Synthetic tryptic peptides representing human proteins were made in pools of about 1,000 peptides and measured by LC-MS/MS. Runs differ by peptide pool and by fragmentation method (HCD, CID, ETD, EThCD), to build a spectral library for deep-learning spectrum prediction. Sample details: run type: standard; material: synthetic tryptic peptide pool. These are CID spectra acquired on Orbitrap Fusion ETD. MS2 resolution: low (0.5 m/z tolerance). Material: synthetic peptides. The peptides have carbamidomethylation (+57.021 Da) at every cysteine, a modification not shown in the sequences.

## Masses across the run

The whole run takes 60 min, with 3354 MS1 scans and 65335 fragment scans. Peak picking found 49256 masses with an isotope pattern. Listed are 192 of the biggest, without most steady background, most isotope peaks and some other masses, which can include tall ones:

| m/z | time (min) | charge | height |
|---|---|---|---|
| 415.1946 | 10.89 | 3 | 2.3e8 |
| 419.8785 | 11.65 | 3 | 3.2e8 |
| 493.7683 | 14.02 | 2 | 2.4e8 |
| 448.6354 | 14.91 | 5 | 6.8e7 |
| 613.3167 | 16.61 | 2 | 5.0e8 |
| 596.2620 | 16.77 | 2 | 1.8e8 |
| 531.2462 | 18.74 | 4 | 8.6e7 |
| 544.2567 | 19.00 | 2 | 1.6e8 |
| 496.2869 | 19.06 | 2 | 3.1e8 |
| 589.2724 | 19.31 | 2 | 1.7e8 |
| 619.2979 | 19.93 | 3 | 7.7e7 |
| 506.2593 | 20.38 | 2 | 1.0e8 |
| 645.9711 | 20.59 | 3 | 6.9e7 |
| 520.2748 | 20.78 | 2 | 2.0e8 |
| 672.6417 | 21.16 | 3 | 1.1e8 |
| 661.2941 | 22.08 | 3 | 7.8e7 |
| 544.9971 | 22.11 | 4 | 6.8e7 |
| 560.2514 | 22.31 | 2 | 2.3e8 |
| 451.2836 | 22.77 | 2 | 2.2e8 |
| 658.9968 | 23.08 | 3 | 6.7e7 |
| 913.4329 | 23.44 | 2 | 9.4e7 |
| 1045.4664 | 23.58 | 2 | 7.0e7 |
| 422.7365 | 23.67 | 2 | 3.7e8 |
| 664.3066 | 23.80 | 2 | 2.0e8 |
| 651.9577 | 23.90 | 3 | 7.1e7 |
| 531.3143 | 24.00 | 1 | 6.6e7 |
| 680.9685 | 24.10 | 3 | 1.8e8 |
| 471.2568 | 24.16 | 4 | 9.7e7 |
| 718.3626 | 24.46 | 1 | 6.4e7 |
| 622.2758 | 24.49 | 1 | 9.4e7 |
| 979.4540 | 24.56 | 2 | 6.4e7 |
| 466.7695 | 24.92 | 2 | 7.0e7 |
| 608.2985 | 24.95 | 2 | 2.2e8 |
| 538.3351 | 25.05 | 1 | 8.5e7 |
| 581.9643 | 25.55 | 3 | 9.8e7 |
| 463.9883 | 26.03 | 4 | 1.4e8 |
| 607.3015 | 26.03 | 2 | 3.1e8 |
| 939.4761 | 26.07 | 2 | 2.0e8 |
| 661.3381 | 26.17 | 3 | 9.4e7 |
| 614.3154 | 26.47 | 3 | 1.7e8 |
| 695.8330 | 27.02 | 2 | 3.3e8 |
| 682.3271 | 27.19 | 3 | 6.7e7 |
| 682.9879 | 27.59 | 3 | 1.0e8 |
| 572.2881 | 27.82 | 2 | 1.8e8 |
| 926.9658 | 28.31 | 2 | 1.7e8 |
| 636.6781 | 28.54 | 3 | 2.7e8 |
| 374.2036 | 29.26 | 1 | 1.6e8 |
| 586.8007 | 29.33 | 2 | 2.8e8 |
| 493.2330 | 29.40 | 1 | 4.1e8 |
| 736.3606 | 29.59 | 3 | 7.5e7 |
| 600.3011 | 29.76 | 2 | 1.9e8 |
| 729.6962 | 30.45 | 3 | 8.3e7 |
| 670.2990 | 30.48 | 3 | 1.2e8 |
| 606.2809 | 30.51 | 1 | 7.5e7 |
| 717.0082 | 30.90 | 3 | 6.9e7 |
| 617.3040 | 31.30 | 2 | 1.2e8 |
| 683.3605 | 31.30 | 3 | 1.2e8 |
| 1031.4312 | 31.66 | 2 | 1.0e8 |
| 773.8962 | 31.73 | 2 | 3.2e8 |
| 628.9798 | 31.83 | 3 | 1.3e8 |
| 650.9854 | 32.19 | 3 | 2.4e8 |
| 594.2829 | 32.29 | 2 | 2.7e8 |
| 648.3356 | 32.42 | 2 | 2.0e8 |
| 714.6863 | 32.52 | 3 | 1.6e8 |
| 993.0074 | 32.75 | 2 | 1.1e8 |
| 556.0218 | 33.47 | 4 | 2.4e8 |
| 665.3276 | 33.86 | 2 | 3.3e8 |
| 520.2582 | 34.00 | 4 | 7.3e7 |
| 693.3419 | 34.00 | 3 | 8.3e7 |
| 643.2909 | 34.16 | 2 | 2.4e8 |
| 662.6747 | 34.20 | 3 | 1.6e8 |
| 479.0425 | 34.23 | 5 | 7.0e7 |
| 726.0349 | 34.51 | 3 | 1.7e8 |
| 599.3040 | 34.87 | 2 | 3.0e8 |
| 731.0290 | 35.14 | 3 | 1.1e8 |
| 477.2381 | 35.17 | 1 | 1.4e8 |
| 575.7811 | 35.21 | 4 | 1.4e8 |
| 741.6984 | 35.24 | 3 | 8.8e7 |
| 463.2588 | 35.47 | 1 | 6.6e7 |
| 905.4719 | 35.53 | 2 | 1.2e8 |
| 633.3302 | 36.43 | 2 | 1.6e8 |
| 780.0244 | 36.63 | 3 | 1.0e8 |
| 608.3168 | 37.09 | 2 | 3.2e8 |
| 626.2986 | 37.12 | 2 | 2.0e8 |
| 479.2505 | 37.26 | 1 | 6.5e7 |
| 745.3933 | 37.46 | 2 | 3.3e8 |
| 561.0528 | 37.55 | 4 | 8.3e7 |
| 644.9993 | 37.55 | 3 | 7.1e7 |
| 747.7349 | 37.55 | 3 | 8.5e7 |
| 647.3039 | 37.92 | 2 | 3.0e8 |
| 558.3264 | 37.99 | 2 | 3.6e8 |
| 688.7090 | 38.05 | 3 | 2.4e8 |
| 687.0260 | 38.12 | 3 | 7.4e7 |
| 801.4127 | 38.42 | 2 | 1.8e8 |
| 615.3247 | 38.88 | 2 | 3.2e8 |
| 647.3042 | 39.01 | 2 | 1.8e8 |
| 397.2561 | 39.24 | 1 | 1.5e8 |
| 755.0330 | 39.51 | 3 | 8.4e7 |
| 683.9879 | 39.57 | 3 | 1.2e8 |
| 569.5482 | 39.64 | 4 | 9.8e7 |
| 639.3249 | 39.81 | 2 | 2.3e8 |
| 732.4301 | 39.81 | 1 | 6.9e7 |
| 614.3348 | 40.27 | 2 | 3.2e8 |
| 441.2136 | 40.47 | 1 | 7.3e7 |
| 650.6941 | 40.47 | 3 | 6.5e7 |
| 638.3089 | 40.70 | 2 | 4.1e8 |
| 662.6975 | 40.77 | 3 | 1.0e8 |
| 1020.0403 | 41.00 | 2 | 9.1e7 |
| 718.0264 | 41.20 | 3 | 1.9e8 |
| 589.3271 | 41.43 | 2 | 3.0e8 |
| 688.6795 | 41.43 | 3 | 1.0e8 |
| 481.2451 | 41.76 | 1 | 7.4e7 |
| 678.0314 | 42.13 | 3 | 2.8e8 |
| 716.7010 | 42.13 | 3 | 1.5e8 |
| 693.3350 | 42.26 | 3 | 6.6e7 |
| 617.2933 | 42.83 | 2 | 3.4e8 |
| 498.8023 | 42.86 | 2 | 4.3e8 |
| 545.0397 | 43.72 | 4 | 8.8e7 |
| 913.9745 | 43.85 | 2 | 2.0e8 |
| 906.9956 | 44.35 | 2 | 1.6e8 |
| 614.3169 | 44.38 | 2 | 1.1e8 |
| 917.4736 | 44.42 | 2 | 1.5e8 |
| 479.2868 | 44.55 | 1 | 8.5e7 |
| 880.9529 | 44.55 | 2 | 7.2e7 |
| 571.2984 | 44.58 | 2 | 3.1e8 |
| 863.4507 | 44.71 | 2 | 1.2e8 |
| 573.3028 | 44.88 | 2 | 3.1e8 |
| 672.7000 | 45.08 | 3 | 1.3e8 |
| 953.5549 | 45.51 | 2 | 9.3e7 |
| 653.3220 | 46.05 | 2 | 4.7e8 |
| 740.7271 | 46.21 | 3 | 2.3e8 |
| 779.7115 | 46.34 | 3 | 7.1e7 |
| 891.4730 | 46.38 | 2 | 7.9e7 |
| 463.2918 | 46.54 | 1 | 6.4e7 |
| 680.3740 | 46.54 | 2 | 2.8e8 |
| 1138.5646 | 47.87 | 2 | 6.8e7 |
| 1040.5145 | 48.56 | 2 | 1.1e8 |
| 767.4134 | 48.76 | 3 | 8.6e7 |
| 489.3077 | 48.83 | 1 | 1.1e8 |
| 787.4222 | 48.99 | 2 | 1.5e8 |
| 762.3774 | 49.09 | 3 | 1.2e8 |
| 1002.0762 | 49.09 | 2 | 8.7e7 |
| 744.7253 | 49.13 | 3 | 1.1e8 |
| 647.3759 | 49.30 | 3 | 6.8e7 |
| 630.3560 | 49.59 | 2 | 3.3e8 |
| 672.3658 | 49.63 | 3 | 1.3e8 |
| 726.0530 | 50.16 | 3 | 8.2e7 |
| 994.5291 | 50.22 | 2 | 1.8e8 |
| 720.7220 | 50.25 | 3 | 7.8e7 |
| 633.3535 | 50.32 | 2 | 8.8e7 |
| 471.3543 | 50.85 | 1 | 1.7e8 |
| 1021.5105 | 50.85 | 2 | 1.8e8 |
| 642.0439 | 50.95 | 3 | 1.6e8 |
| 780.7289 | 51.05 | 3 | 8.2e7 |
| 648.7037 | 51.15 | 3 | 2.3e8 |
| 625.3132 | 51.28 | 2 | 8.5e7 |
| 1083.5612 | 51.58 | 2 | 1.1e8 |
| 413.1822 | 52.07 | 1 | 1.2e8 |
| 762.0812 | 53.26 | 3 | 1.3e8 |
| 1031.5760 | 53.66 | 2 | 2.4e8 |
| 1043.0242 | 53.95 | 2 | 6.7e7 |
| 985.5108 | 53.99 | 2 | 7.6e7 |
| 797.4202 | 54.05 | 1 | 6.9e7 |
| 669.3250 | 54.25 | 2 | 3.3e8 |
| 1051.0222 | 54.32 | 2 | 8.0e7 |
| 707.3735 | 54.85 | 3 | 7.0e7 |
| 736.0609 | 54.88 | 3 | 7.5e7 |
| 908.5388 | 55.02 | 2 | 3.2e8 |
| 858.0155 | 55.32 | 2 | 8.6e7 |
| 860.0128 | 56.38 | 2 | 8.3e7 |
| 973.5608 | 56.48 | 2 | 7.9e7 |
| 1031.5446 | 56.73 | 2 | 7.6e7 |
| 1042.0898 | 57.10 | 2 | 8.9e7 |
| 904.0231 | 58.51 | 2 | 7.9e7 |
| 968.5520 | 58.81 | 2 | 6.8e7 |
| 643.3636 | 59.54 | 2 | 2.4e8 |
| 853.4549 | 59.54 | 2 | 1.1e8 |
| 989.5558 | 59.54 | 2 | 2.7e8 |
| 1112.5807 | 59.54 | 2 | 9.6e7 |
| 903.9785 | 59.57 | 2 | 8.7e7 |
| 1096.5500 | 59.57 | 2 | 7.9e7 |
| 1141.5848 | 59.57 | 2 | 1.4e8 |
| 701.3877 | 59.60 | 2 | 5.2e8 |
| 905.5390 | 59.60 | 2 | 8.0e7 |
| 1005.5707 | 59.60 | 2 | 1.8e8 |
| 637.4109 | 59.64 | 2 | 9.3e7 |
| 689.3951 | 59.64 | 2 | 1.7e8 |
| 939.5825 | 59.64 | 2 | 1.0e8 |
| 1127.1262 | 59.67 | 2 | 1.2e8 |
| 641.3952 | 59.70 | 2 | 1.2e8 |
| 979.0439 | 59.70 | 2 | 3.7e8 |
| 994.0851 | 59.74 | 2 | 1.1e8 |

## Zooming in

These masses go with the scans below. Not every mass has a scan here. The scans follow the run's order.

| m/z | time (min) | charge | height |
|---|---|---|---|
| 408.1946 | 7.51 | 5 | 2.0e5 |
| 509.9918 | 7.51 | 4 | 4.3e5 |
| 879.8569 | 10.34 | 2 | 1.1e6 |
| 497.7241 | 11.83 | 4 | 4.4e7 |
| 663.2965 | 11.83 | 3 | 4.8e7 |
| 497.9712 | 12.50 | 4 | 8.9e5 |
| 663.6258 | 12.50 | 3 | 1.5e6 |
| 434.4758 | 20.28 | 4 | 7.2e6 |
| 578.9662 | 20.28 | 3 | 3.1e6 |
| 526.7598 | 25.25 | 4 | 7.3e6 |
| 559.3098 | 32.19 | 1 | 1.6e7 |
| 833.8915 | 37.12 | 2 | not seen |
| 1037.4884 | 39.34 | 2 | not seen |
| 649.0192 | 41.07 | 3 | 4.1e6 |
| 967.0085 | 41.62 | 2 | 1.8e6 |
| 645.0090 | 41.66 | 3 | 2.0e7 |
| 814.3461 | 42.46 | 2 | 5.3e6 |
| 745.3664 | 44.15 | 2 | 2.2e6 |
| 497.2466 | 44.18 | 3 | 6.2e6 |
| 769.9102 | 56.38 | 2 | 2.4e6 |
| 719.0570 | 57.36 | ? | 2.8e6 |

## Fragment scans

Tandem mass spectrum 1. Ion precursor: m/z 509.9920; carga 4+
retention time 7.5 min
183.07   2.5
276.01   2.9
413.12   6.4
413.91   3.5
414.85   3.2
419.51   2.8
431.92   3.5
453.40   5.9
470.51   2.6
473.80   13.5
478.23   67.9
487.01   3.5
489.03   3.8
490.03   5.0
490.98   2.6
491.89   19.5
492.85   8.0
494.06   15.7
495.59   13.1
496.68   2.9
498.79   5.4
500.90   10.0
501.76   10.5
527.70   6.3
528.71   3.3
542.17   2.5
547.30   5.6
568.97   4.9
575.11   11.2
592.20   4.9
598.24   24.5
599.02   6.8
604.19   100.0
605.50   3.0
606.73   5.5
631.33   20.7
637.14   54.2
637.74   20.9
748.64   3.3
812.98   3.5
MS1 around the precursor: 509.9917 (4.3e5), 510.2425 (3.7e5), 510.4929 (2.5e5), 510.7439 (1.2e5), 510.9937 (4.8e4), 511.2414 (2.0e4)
Identified fragments:
mz,ion
276.01,y2 +TR
413.12,y3 +H
542.17,y4 +E
547.30,y9^2
575.11,y14^3
604.19,y15^3 +S
637.14,y16^3 +V
812.98,b15^2
598.24,y15-H2O^3 or y15-NH3^3
Sequence: GAVSCRQGQHTQQGEHTR [99%]

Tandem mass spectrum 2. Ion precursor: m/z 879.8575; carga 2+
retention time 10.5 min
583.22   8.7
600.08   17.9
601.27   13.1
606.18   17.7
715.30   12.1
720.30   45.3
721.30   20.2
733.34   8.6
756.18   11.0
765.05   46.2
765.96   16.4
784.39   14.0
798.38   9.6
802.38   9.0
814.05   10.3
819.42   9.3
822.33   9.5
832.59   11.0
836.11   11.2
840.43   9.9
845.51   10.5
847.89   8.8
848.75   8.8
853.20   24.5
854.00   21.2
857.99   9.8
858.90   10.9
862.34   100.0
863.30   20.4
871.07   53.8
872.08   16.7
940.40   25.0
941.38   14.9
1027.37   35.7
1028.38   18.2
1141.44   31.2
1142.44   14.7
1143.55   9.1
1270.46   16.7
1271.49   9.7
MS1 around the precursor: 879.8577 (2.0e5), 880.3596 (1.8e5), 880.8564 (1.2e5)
Identified fragments:
mz,ion
606.18,y5
720.30,y6 +N
940.40,y8 +GY
1027.37,y9 +S
1141.44,y10 +N
1270.46,y11 +E
765.05,y14^2 +SGN
819.42,b8
715.30,b7-NH3
871.07,precursor-H2O^2
941.38,y8 13C
1028.38,y9 13C
1142.44,y10 13C
1271.49,y11 13C
Sequence: TESGNENSGYNSDEQK [99%]

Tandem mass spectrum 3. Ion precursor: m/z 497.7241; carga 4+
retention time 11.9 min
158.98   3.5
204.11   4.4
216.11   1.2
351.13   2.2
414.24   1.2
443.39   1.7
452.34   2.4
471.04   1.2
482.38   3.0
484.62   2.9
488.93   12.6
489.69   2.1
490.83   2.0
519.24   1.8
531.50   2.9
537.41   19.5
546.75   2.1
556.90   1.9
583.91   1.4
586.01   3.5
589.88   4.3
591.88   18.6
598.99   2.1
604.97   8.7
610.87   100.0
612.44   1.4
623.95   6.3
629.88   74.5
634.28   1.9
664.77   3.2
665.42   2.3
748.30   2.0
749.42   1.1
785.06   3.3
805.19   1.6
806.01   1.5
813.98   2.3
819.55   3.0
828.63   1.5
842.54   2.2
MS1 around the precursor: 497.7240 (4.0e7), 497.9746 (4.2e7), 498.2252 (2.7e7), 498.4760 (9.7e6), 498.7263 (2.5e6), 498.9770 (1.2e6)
Identified fragments:
mz,ion
204.11,y2 +GK
748.30,y7
664.77,y12^2
537.41,y15^3 +GSH
591.88,y16^3 +Y
610.87,y17^3 +G
629.88,y18^3 +G
158.98,b2 +TG
785.06,b15^2
819.55,b16-H2O^2
351.13,a4
604.97,y17-H2O^3 or y17-NH3^3
749.42,y7 13C
Sequence: TGGYGSHSEVQHNDVSEGK [99%]

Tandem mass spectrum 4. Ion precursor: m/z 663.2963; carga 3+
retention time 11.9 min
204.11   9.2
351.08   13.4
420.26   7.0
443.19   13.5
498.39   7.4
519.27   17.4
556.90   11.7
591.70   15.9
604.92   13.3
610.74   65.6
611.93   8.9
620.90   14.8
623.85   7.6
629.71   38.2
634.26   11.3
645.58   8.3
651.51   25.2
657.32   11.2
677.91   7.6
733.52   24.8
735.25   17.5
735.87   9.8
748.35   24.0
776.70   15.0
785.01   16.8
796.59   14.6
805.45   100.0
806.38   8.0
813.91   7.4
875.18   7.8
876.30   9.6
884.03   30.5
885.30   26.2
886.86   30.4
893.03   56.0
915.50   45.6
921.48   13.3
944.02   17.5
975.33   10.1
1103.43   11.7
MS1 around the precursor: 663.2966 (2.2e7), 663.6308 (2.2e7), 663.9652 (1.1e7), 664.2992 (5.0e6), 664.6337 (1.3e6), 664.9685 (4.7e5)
Same neutral mass as scan 3, at another charge and at about the same time. Shared peaks include that scan's b15^2, y2, y7, y16^3, y17^3 and y18^3.
Identified fragments:
mz,ion
204.11,y2 +GK
420.26,y4 +SE
519.27,y5 +V
634.26,y6 +D
748.35,y7 +N
885.30,y8 +H
443.19,y8^2
556.90,y10^2 +VQ
733.52,y13^2 +HSE
805.45,y15^2 +GS
886.86,y16^2 +Y
591.70,y16^3
915.50,y17^2 +G
610.74,y17^3
944.02,y18^2 +G
629.71,y18^3
876.30,b9
975.33,b10 +V
1103.43,b11 +Q
620.90,b12^2 +H
677.91,b13^2 +N
735.25,b14^2 +D
785.01,b15^2 +V
893.03,b17^2 +SE
921.48,b18^2 +G
498.39,y9-H2O^2
796.59,y15-H2O^2
884.03,b17-H2O^2
351.08,a4
657.32,precursor-H2O^3
Sequence: TGGYGSHSEVQHNDVSEGK [99%]

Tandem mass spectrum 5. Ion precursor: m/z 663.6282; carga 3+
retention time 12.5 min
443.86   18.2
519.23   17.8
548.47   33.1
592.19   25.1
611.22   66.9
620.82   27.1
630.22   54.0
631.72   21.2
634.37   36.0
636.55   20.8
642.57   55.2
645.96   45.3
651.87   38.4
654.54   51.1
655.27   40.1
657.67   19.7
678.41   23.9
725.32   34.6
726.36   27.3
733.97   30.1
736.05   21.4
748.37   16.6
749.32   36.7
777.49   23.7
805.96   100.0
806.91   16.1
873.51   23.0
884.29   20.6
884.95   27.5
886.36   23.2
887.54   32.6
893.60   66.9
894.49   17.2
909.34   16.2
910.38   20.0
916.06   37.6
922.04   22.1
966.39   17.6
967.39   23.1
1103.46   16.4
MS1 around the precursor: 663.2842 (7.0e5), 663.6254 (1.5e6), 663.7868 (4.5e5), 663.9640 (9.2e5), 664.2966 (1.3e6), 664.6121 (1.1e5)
Against scan 3, this peptide measures about 1.00 Da heavier. The peaks in common include scan 3's y16^3, y17^3 and y18^3.
Identified fragments:
mz,ion
519.23,y5
634.37,y6 +D
749.32,y7 +N(+0.98)
886.36,y8 +H
733.97,y13^2
777.49,y14^2 +S
805.96,y15^2 +G
887.54,y16^2 +Y
592.19,y16^3
916.06,y17^2 +G
611.22,y17^3
630.22,y18^3 +G
1103.46,b11
620.82,b12^2 +H
678.41,b13^2 +N(+0.98)
736.05,b14^2 +D
893.60,b17^2 +VSE
922.04,b18^2 +G
443.86,y8^2 or y12^3
657.67,precursor-H2O^3
Sequence: TGGYGSHSEVQHN(+0.98)DVSEGK [98%]

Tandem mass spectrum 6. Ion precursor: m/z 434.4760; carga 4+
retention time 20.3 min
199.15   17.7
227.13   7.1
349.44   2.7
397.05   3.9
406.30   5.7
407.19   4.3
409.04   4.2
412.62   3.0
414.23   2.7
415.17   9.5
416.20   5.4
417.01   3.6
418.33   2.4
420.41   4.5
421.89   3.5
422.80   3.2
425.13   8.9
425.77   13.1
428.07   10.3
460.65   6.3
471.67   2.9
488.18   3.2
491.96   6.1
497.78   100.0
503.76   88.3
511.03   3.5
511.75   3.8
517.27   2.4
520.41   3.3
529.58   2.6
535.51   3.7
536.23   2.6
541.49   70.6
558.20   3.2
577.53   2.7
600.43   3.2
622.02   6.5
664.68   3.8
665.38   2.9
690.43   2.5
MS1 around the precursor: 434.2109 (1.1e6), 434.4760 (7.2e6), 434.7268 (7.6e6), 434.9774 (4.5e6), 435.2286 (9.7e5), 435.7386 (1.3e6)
Identified fragments:
mz,ion
536.23,y4
665.38,y5 +E
415.17,y11^3
690.43,y12^2 +H
503.76,y13^3 +E
541.49,y14^3 +I
227.13,b2 +LI
600.43,b11^2
199.15,a2
Sequence: LIEHQALHAGEEPYK [99%]

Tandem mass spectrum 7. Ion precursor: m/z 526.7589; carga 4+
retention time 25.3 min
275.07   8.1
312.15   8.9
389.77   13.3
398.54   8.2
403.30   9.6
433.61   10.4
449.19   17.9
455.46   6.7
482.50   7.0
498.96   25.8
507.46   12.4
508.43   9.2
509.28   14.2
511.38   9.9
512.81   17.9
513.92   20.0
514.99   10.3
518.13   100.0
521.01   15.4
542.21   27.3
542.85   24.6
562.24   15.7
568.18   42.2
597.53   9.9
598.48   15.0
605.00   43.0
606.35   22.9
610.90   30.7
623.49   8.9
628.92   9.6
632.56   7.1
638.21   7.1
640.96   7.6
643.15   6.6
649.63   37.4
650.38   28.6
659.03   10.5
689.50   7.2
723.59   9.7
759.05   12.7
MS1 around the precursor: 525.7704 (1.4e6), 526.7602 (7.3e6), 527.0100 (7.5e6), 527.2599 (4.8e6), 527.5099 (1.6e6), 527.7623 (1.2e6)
Identified fragments:
mz,ion
312.15,y2 +HR
449.19,y3 +H
562.24,y4 +L
455.46,y7^2 +SLF
498.96,y8^2 +S
542.21,y9^2 +S
606.35,y10^2 +Q
649.63,y11^2 +S
723.59,y12^2 +F
482.50,y12^3
759.05,y13^2 +A
568.18,y15^3 +GK
511.38,b9^2
640.96,y11-H2O^2
689.50,b13-H2O^2
598.48,b11^2 or b16^3
Sequence: NQCGKAFSQSSSLFLHHR [99%]

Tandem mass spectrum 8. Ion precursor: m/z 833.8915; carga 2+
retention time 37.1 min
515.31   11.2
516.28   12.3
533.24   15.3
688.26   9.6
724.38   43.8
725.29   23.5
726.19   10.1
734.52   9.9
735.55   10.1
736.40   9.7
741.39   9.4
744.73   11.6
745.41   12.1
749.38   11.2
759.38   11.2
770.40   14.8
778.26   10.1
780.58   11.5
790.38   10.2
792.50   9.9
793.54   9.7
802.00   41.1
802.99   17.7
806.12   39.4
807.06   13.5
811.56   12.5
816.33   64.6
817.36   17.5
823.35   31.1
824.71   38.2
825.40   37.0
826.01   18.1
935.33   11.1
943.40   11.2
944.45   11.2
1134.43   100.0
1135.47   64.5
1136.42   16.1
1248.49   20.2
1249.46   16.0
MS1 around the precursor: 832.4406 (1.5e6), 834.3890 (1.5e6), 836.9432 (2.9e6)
Identified fragments:
mz,ion
724.38,y5
823.35,y6 +V
1134.43,y9 +PDV
1248.49,y10 +N
533.24,b5
745.41,b7 +PD
943.40,b9 +VV
515.31,b5-H2O
516.28,b5-NH3
824.71,precursor-H2O^2
725.29,y5 13C
1135.47,y9 13C
1249.46,y10 13C
Sequence: AFSLNPDVVCQRTC [90%]

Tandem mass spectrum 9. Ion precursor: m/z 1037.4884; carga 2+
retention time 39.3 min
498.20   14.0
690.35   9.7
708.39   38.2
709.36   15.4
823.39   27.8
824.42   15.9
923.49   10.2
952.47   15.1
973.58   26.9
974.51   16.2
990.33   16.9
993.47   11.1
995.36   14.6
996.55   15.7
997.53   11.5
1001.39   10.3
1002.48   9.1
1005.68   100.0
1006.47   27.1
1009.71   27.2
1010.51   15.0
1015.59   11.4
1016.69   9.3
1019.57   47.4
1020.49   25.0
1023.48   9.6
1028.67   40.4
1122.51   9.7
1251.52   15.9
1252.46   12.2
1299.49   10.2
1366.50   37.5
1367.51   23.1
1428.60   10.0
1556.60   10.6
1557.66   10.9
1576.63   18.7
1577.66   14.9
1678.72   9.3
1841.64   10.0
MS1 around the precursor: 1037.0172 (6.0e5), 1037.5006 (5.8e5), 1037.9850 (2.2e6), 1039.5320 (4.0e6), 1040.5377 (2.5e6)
Identified fragments:
mz,ion
498.20,y4
708.39,y6 +PL
823.39,y7 +D
952.47,y8 +E
1023.48,y9 +A
1299.49,y11 +EM(+15.99)
1428.60,y12 +E
1556.60,y13 +Q
1122.51,b10
1251.52,b11 +E
1366.50,b12 +D
1576.63,b14 +PL
690.35,y6-H2O
1028.67,precursor-H2O^2
709.36,y6 13C
824.42,y7 13C
1252.46,b11 13C
1367.51,b12 13C
1557.66,y13 13C
1577.66,b14 13C
Sequence: AFVSIQEEM(+15.99)AEDPLTYKS [90%]

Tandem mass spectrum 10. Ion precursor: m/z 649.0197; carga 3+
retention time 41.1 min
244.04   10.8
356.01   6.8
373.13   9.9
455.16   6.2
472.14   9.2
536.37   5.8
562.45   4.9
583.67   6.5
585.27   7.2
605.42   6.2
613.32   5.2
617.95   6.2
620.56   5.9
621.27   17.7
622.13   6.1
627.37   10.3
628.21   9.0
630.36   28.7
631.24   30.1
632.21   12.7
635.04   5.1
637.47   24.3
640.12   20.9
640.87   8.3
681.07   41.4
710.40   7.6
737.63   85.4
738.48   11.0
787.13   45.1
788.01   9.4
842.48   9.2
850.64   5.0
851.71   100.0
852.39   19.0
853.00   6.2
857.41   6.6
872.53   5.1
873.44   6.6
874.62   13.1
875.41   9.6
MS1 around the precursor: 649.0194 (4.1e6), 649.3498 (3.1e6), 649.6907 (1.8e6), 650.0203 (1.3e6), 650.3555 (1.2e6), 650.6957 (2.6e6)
Identified fragments:
mz,ion
630.36,y11^2
681.07,y12^2 +T
737.63,y13^2 +I
787.13,y14^2 +V
373.13,b3 +DQE
472.14,b4 +V
585.27,b5 +I
617.95,b11^2
621.27,y11-H2O^2
356.01,b3-NH3
455.16,b4-NH3
244.04,b2 or y2
842.48,b15-H2O^2 or y15-H2O^2
851.71,y15^2 or b15^2
Sequence: DQEVITTDFGQVVLRPK [99%]

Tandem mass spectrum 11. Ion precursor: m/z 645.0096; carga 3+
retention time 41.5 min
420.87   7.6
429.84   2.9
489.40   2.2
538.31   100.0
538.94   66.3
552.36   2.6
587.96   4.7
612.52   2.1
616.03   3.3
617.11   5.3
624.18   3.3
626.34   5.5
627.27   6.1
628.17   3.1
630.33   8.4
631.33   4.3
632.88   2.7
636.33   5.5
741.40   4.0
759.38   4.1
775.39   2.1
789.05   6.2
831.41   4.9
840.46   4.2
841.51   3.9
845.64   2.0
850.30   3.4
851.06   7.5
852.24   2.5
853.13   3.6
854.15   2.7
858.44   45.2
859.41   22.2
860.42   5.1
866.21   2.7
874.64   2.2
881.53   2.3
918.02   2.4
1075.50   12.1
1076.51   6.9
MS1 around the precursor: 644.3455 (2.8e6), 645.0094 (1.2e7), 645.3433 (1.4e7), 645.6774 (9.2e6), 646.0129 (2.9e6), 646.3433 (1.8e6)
Identified fragments:
mz,ion
831.41,y8
1075.50,y10 +PM(+15.99)
538.31,y10^2
587.96,y11^2 +V
789.05,y15^2
853.13,y16^2 +K
759.38,b7
858.44,b8 +V
741.40,b7-H2O
840.46,b8-H2O
859.41,b8 13C
1076.51,y10 13C
Sequence: DLKFPASVPM(+15.99)GAQDLISK [99%]

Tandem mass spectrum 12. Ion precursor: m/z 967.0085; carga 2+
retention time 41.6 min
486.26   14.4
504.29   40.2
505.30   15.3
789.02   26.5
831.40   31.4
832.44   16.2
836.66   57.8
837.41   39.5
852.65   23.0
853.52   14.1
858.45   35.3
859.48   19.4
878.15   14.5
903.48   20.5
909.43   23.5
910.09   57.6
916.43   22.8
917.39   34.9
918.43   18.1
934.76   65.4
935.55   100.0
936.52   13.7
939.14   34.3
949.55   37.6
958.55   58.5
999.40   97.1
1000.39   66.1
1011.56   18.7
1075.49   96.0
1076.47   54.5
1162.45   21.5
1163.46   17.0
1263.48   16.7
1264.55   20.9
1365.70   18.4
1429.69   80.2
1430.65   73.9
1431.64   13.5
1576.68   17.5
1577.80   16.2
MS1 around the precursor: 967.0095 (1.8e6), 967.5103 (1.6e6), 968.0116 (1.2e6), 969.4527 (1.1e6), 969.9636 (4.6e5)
Same neutral mass as scan 11, in a different charge state and at about the same time. Shared peaks include that scan's b8, y8, y10 and y15^2.
Identified fragments:
mz,ion
831.40,y8
1075.49,y10 +PM(+15.99)
1429.69,y14
1576.68,y15 +F
789.02,y15^2
909.43,y17^2 +LK
504.29,b4
858.45,b8
486.26,b4-H2O
505.30,b4 13C
832.44,y8 13C
859.48,b8 13C
1076.47,y10 13C
1430.65,y14 13C
1577.80,y15 13C
Sequence: DLKFPASVPM(+15.99)GAQDLISK [90%]

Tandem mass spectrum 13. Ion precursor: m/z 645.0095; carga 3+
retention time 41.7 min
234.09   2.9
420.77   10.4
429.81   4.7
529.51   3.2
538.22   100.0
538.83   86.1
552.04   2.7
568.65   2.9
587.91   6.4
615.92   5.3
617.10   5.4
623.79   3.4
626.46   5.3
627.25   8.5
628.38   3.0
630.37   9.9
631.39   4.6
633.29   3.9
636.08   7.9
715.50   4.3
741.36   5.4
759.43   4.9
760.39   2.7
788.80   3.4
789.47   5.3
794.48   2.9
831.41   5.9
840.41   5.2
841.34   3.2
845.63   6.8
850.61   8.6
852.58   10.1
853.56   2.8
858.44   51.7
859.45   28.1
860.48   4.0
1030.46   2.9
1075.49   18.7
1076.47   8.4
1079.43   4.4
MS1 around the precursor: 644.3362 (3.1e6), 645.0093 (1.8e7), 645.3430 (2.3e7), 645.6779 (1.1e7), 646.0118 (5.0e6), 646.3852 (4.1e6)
Same precursor as scan 11 and at about the same time. Shared peaks include scan 11's b7, b8, y8, y10, y10^2, y11^2 and y15^2.
Identified fragments:
mz,ion
234.09,y2 +SK
831.41,y8
1075.49,y10 +PM(+15.99)
538.22,y10^2
587.91,y11^2 +V
715.50,y14^2 +PAS
788.80,y15^2 +F
852.58,y16^2 +K
759.43,b7
858.44,b8 +V
429.81,b8^2
552.04,b10^2 +PM(+15.99)
615.92,b12^2 +GA
850.61,b16^2
741.36,b7-H2O
840.41,b8-H2O
420.77,b8-H2O^2
760.39,b7 13C
841.34,b8-H2O 13C
859.45,b8 13C
1076.47,y10 13C
Sequence: DLKFPASVPM(+15.99)GAQDLISK [99%]

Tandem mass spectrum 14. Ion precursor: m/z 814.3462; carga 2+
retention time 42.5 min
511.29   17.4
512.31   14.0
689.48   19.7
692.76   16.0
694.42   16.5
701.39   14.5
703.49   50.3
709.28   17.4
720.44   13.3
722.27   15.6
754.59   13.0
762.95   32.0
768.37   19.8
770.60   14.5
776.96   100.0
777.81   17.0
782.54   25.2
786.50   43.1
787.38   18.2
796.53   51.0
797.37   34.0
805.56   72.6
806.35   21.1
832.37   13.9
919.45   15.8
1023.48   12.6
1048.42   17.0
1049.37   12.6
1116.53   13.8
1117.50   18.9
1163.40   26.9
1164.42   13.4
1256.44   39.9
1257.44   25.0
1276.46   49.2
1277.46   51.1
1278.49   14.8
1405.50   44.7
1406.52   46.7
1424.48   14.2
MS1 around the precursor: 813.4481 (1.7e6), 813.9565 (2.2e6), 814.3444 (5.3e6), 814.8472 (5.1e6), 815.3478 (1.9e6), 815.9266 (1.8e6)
Identified fragments:
mz,ion
709.28,y6
1256.44,y11
692.76,y12^2 +K
832.37,b7
919.45,b8 +S
1048.42,b9 +E
1163.40,b10 +D
1276.46,b11 +I
1405.50,b12 +E
703.49,b12^2
776.96,b13^2 or y13-H2O^2
805.56,precursor-H2O^2
1049.37,b9 13C
1164.42,b10 13C
1257.44,y11 13C
1406.52,b12 13C
Sequence: GWKWGGCSEDIEFG [99%]

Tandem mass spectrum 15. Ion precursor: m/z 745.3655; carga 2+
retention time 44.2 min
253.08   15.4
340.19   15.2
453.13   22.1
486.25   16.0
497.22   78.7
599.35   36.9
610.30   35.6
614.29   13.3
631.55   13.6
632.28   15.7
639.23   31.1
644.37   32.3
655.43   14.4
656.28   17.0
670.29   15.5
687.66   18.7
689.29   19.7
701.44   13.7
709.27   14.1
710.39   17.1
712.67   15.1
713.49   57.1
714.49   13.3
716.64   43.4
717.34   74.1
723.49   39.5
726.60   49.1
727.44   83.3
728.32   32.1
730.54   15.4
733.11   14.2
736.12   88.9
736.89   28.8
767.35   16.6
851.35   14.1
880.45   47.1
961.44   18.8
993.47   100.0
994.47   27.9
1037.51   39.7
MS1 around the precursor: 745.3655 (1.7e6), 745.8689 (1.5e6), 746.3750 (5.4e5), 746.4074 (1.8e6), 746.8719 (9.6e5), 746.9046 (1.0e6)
Identified fragments:
mz,ion
253.08,y2 +PH
497.22,y4 +PM(+15.99)
610.30,y5 +L
723.49,y6 +L
851.35,y7 +Q
1037.51,y8 +W
644.37,y10^2 +HL
340.19,b3 +DSH
453.13,b4 +L
639.23,b5 +W
767.35,b6 +Q
880.45,b7 +L
993.47,b8 +L
736.12,precursor-H2O^2
994.47,b8 13C
Sequence: DSHLWQLLPM(+15.99)PH [99%]

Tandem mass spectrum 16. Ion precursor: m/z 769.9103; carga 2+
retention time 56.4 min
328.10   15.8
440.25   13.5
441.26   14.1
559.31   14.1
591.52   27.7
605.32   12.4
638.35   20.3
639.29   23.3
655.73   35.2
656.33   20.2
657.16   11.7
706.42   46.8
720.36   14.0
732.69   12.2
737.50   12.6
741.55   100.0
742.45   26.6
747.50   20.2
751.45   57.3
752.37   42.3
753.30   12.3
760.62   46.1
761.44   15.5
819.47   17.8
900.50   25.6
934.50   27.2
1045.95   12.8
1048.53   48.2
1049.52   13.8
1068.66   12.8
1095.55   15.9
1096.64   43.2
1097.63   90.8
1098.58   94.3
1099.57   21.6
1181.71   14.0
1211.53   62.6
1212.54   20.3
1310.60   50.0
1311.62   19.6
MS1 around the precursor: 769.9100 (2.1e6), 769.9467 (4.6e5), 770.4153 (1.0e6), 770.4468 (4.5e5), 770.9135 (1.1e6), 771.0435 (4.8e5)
Identified fragments: no ion series assigned
Sequence: unidentified

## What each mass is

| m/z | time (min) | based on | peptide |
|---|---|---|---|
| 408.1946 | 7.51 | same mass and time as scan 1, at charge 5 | GAVSCRQGQHTQQGEHTR |
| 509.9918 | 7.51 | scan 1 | GAVSCRQGQHTQQGEHTR |
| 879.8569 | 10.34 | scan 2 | TESGNENSGYNSDEQK |
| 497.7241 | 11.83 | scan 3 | TGGYGSHSEVQHNDVSEGK |
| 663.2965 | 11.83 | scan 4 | TGGYGSHSEVQHNDVSEGK |
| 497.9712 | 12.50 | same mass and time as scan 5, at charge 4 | TGGYGSHSEVQHN(+0.98)DVSEGK |
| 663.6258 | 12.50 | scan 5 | TGGYGSHSEVQHN(+0.98)DVSEGK |
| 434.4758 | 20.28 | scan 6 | LIEHQALHAGEEPYK |
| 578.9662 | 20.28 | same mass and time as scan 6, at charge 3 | LIEHQALHAGEEPYK |
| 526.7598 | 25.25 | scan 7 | NQCGKAFSQSSSLFLHHR |
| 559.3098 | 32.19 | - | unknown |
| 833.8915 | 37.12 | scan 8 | AFSLNPDVVCQRTC |
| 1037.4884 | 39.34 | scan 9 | AFVSIQEEM(+15.99)AEDPLTYKS |
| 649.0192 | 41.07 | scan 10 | DQEVITTDFGQVVLRPK |
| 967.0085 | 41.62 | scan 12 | DLKFPASVPM(+15.99)GAQDLISK |
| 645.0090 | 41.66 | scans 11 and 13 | DLKFPASVPM(+15.99)GAQDLISK |
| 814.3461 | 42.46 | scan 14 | GWKWGGCSEDIEFG |
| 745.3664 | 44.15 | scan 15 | DSHLWQLLPM(+15.99)PH |
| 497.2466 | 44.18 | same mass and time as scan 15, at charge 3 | DSHLWQLLPM(+15.99)PH |
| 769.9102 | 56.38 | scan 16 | unknown |
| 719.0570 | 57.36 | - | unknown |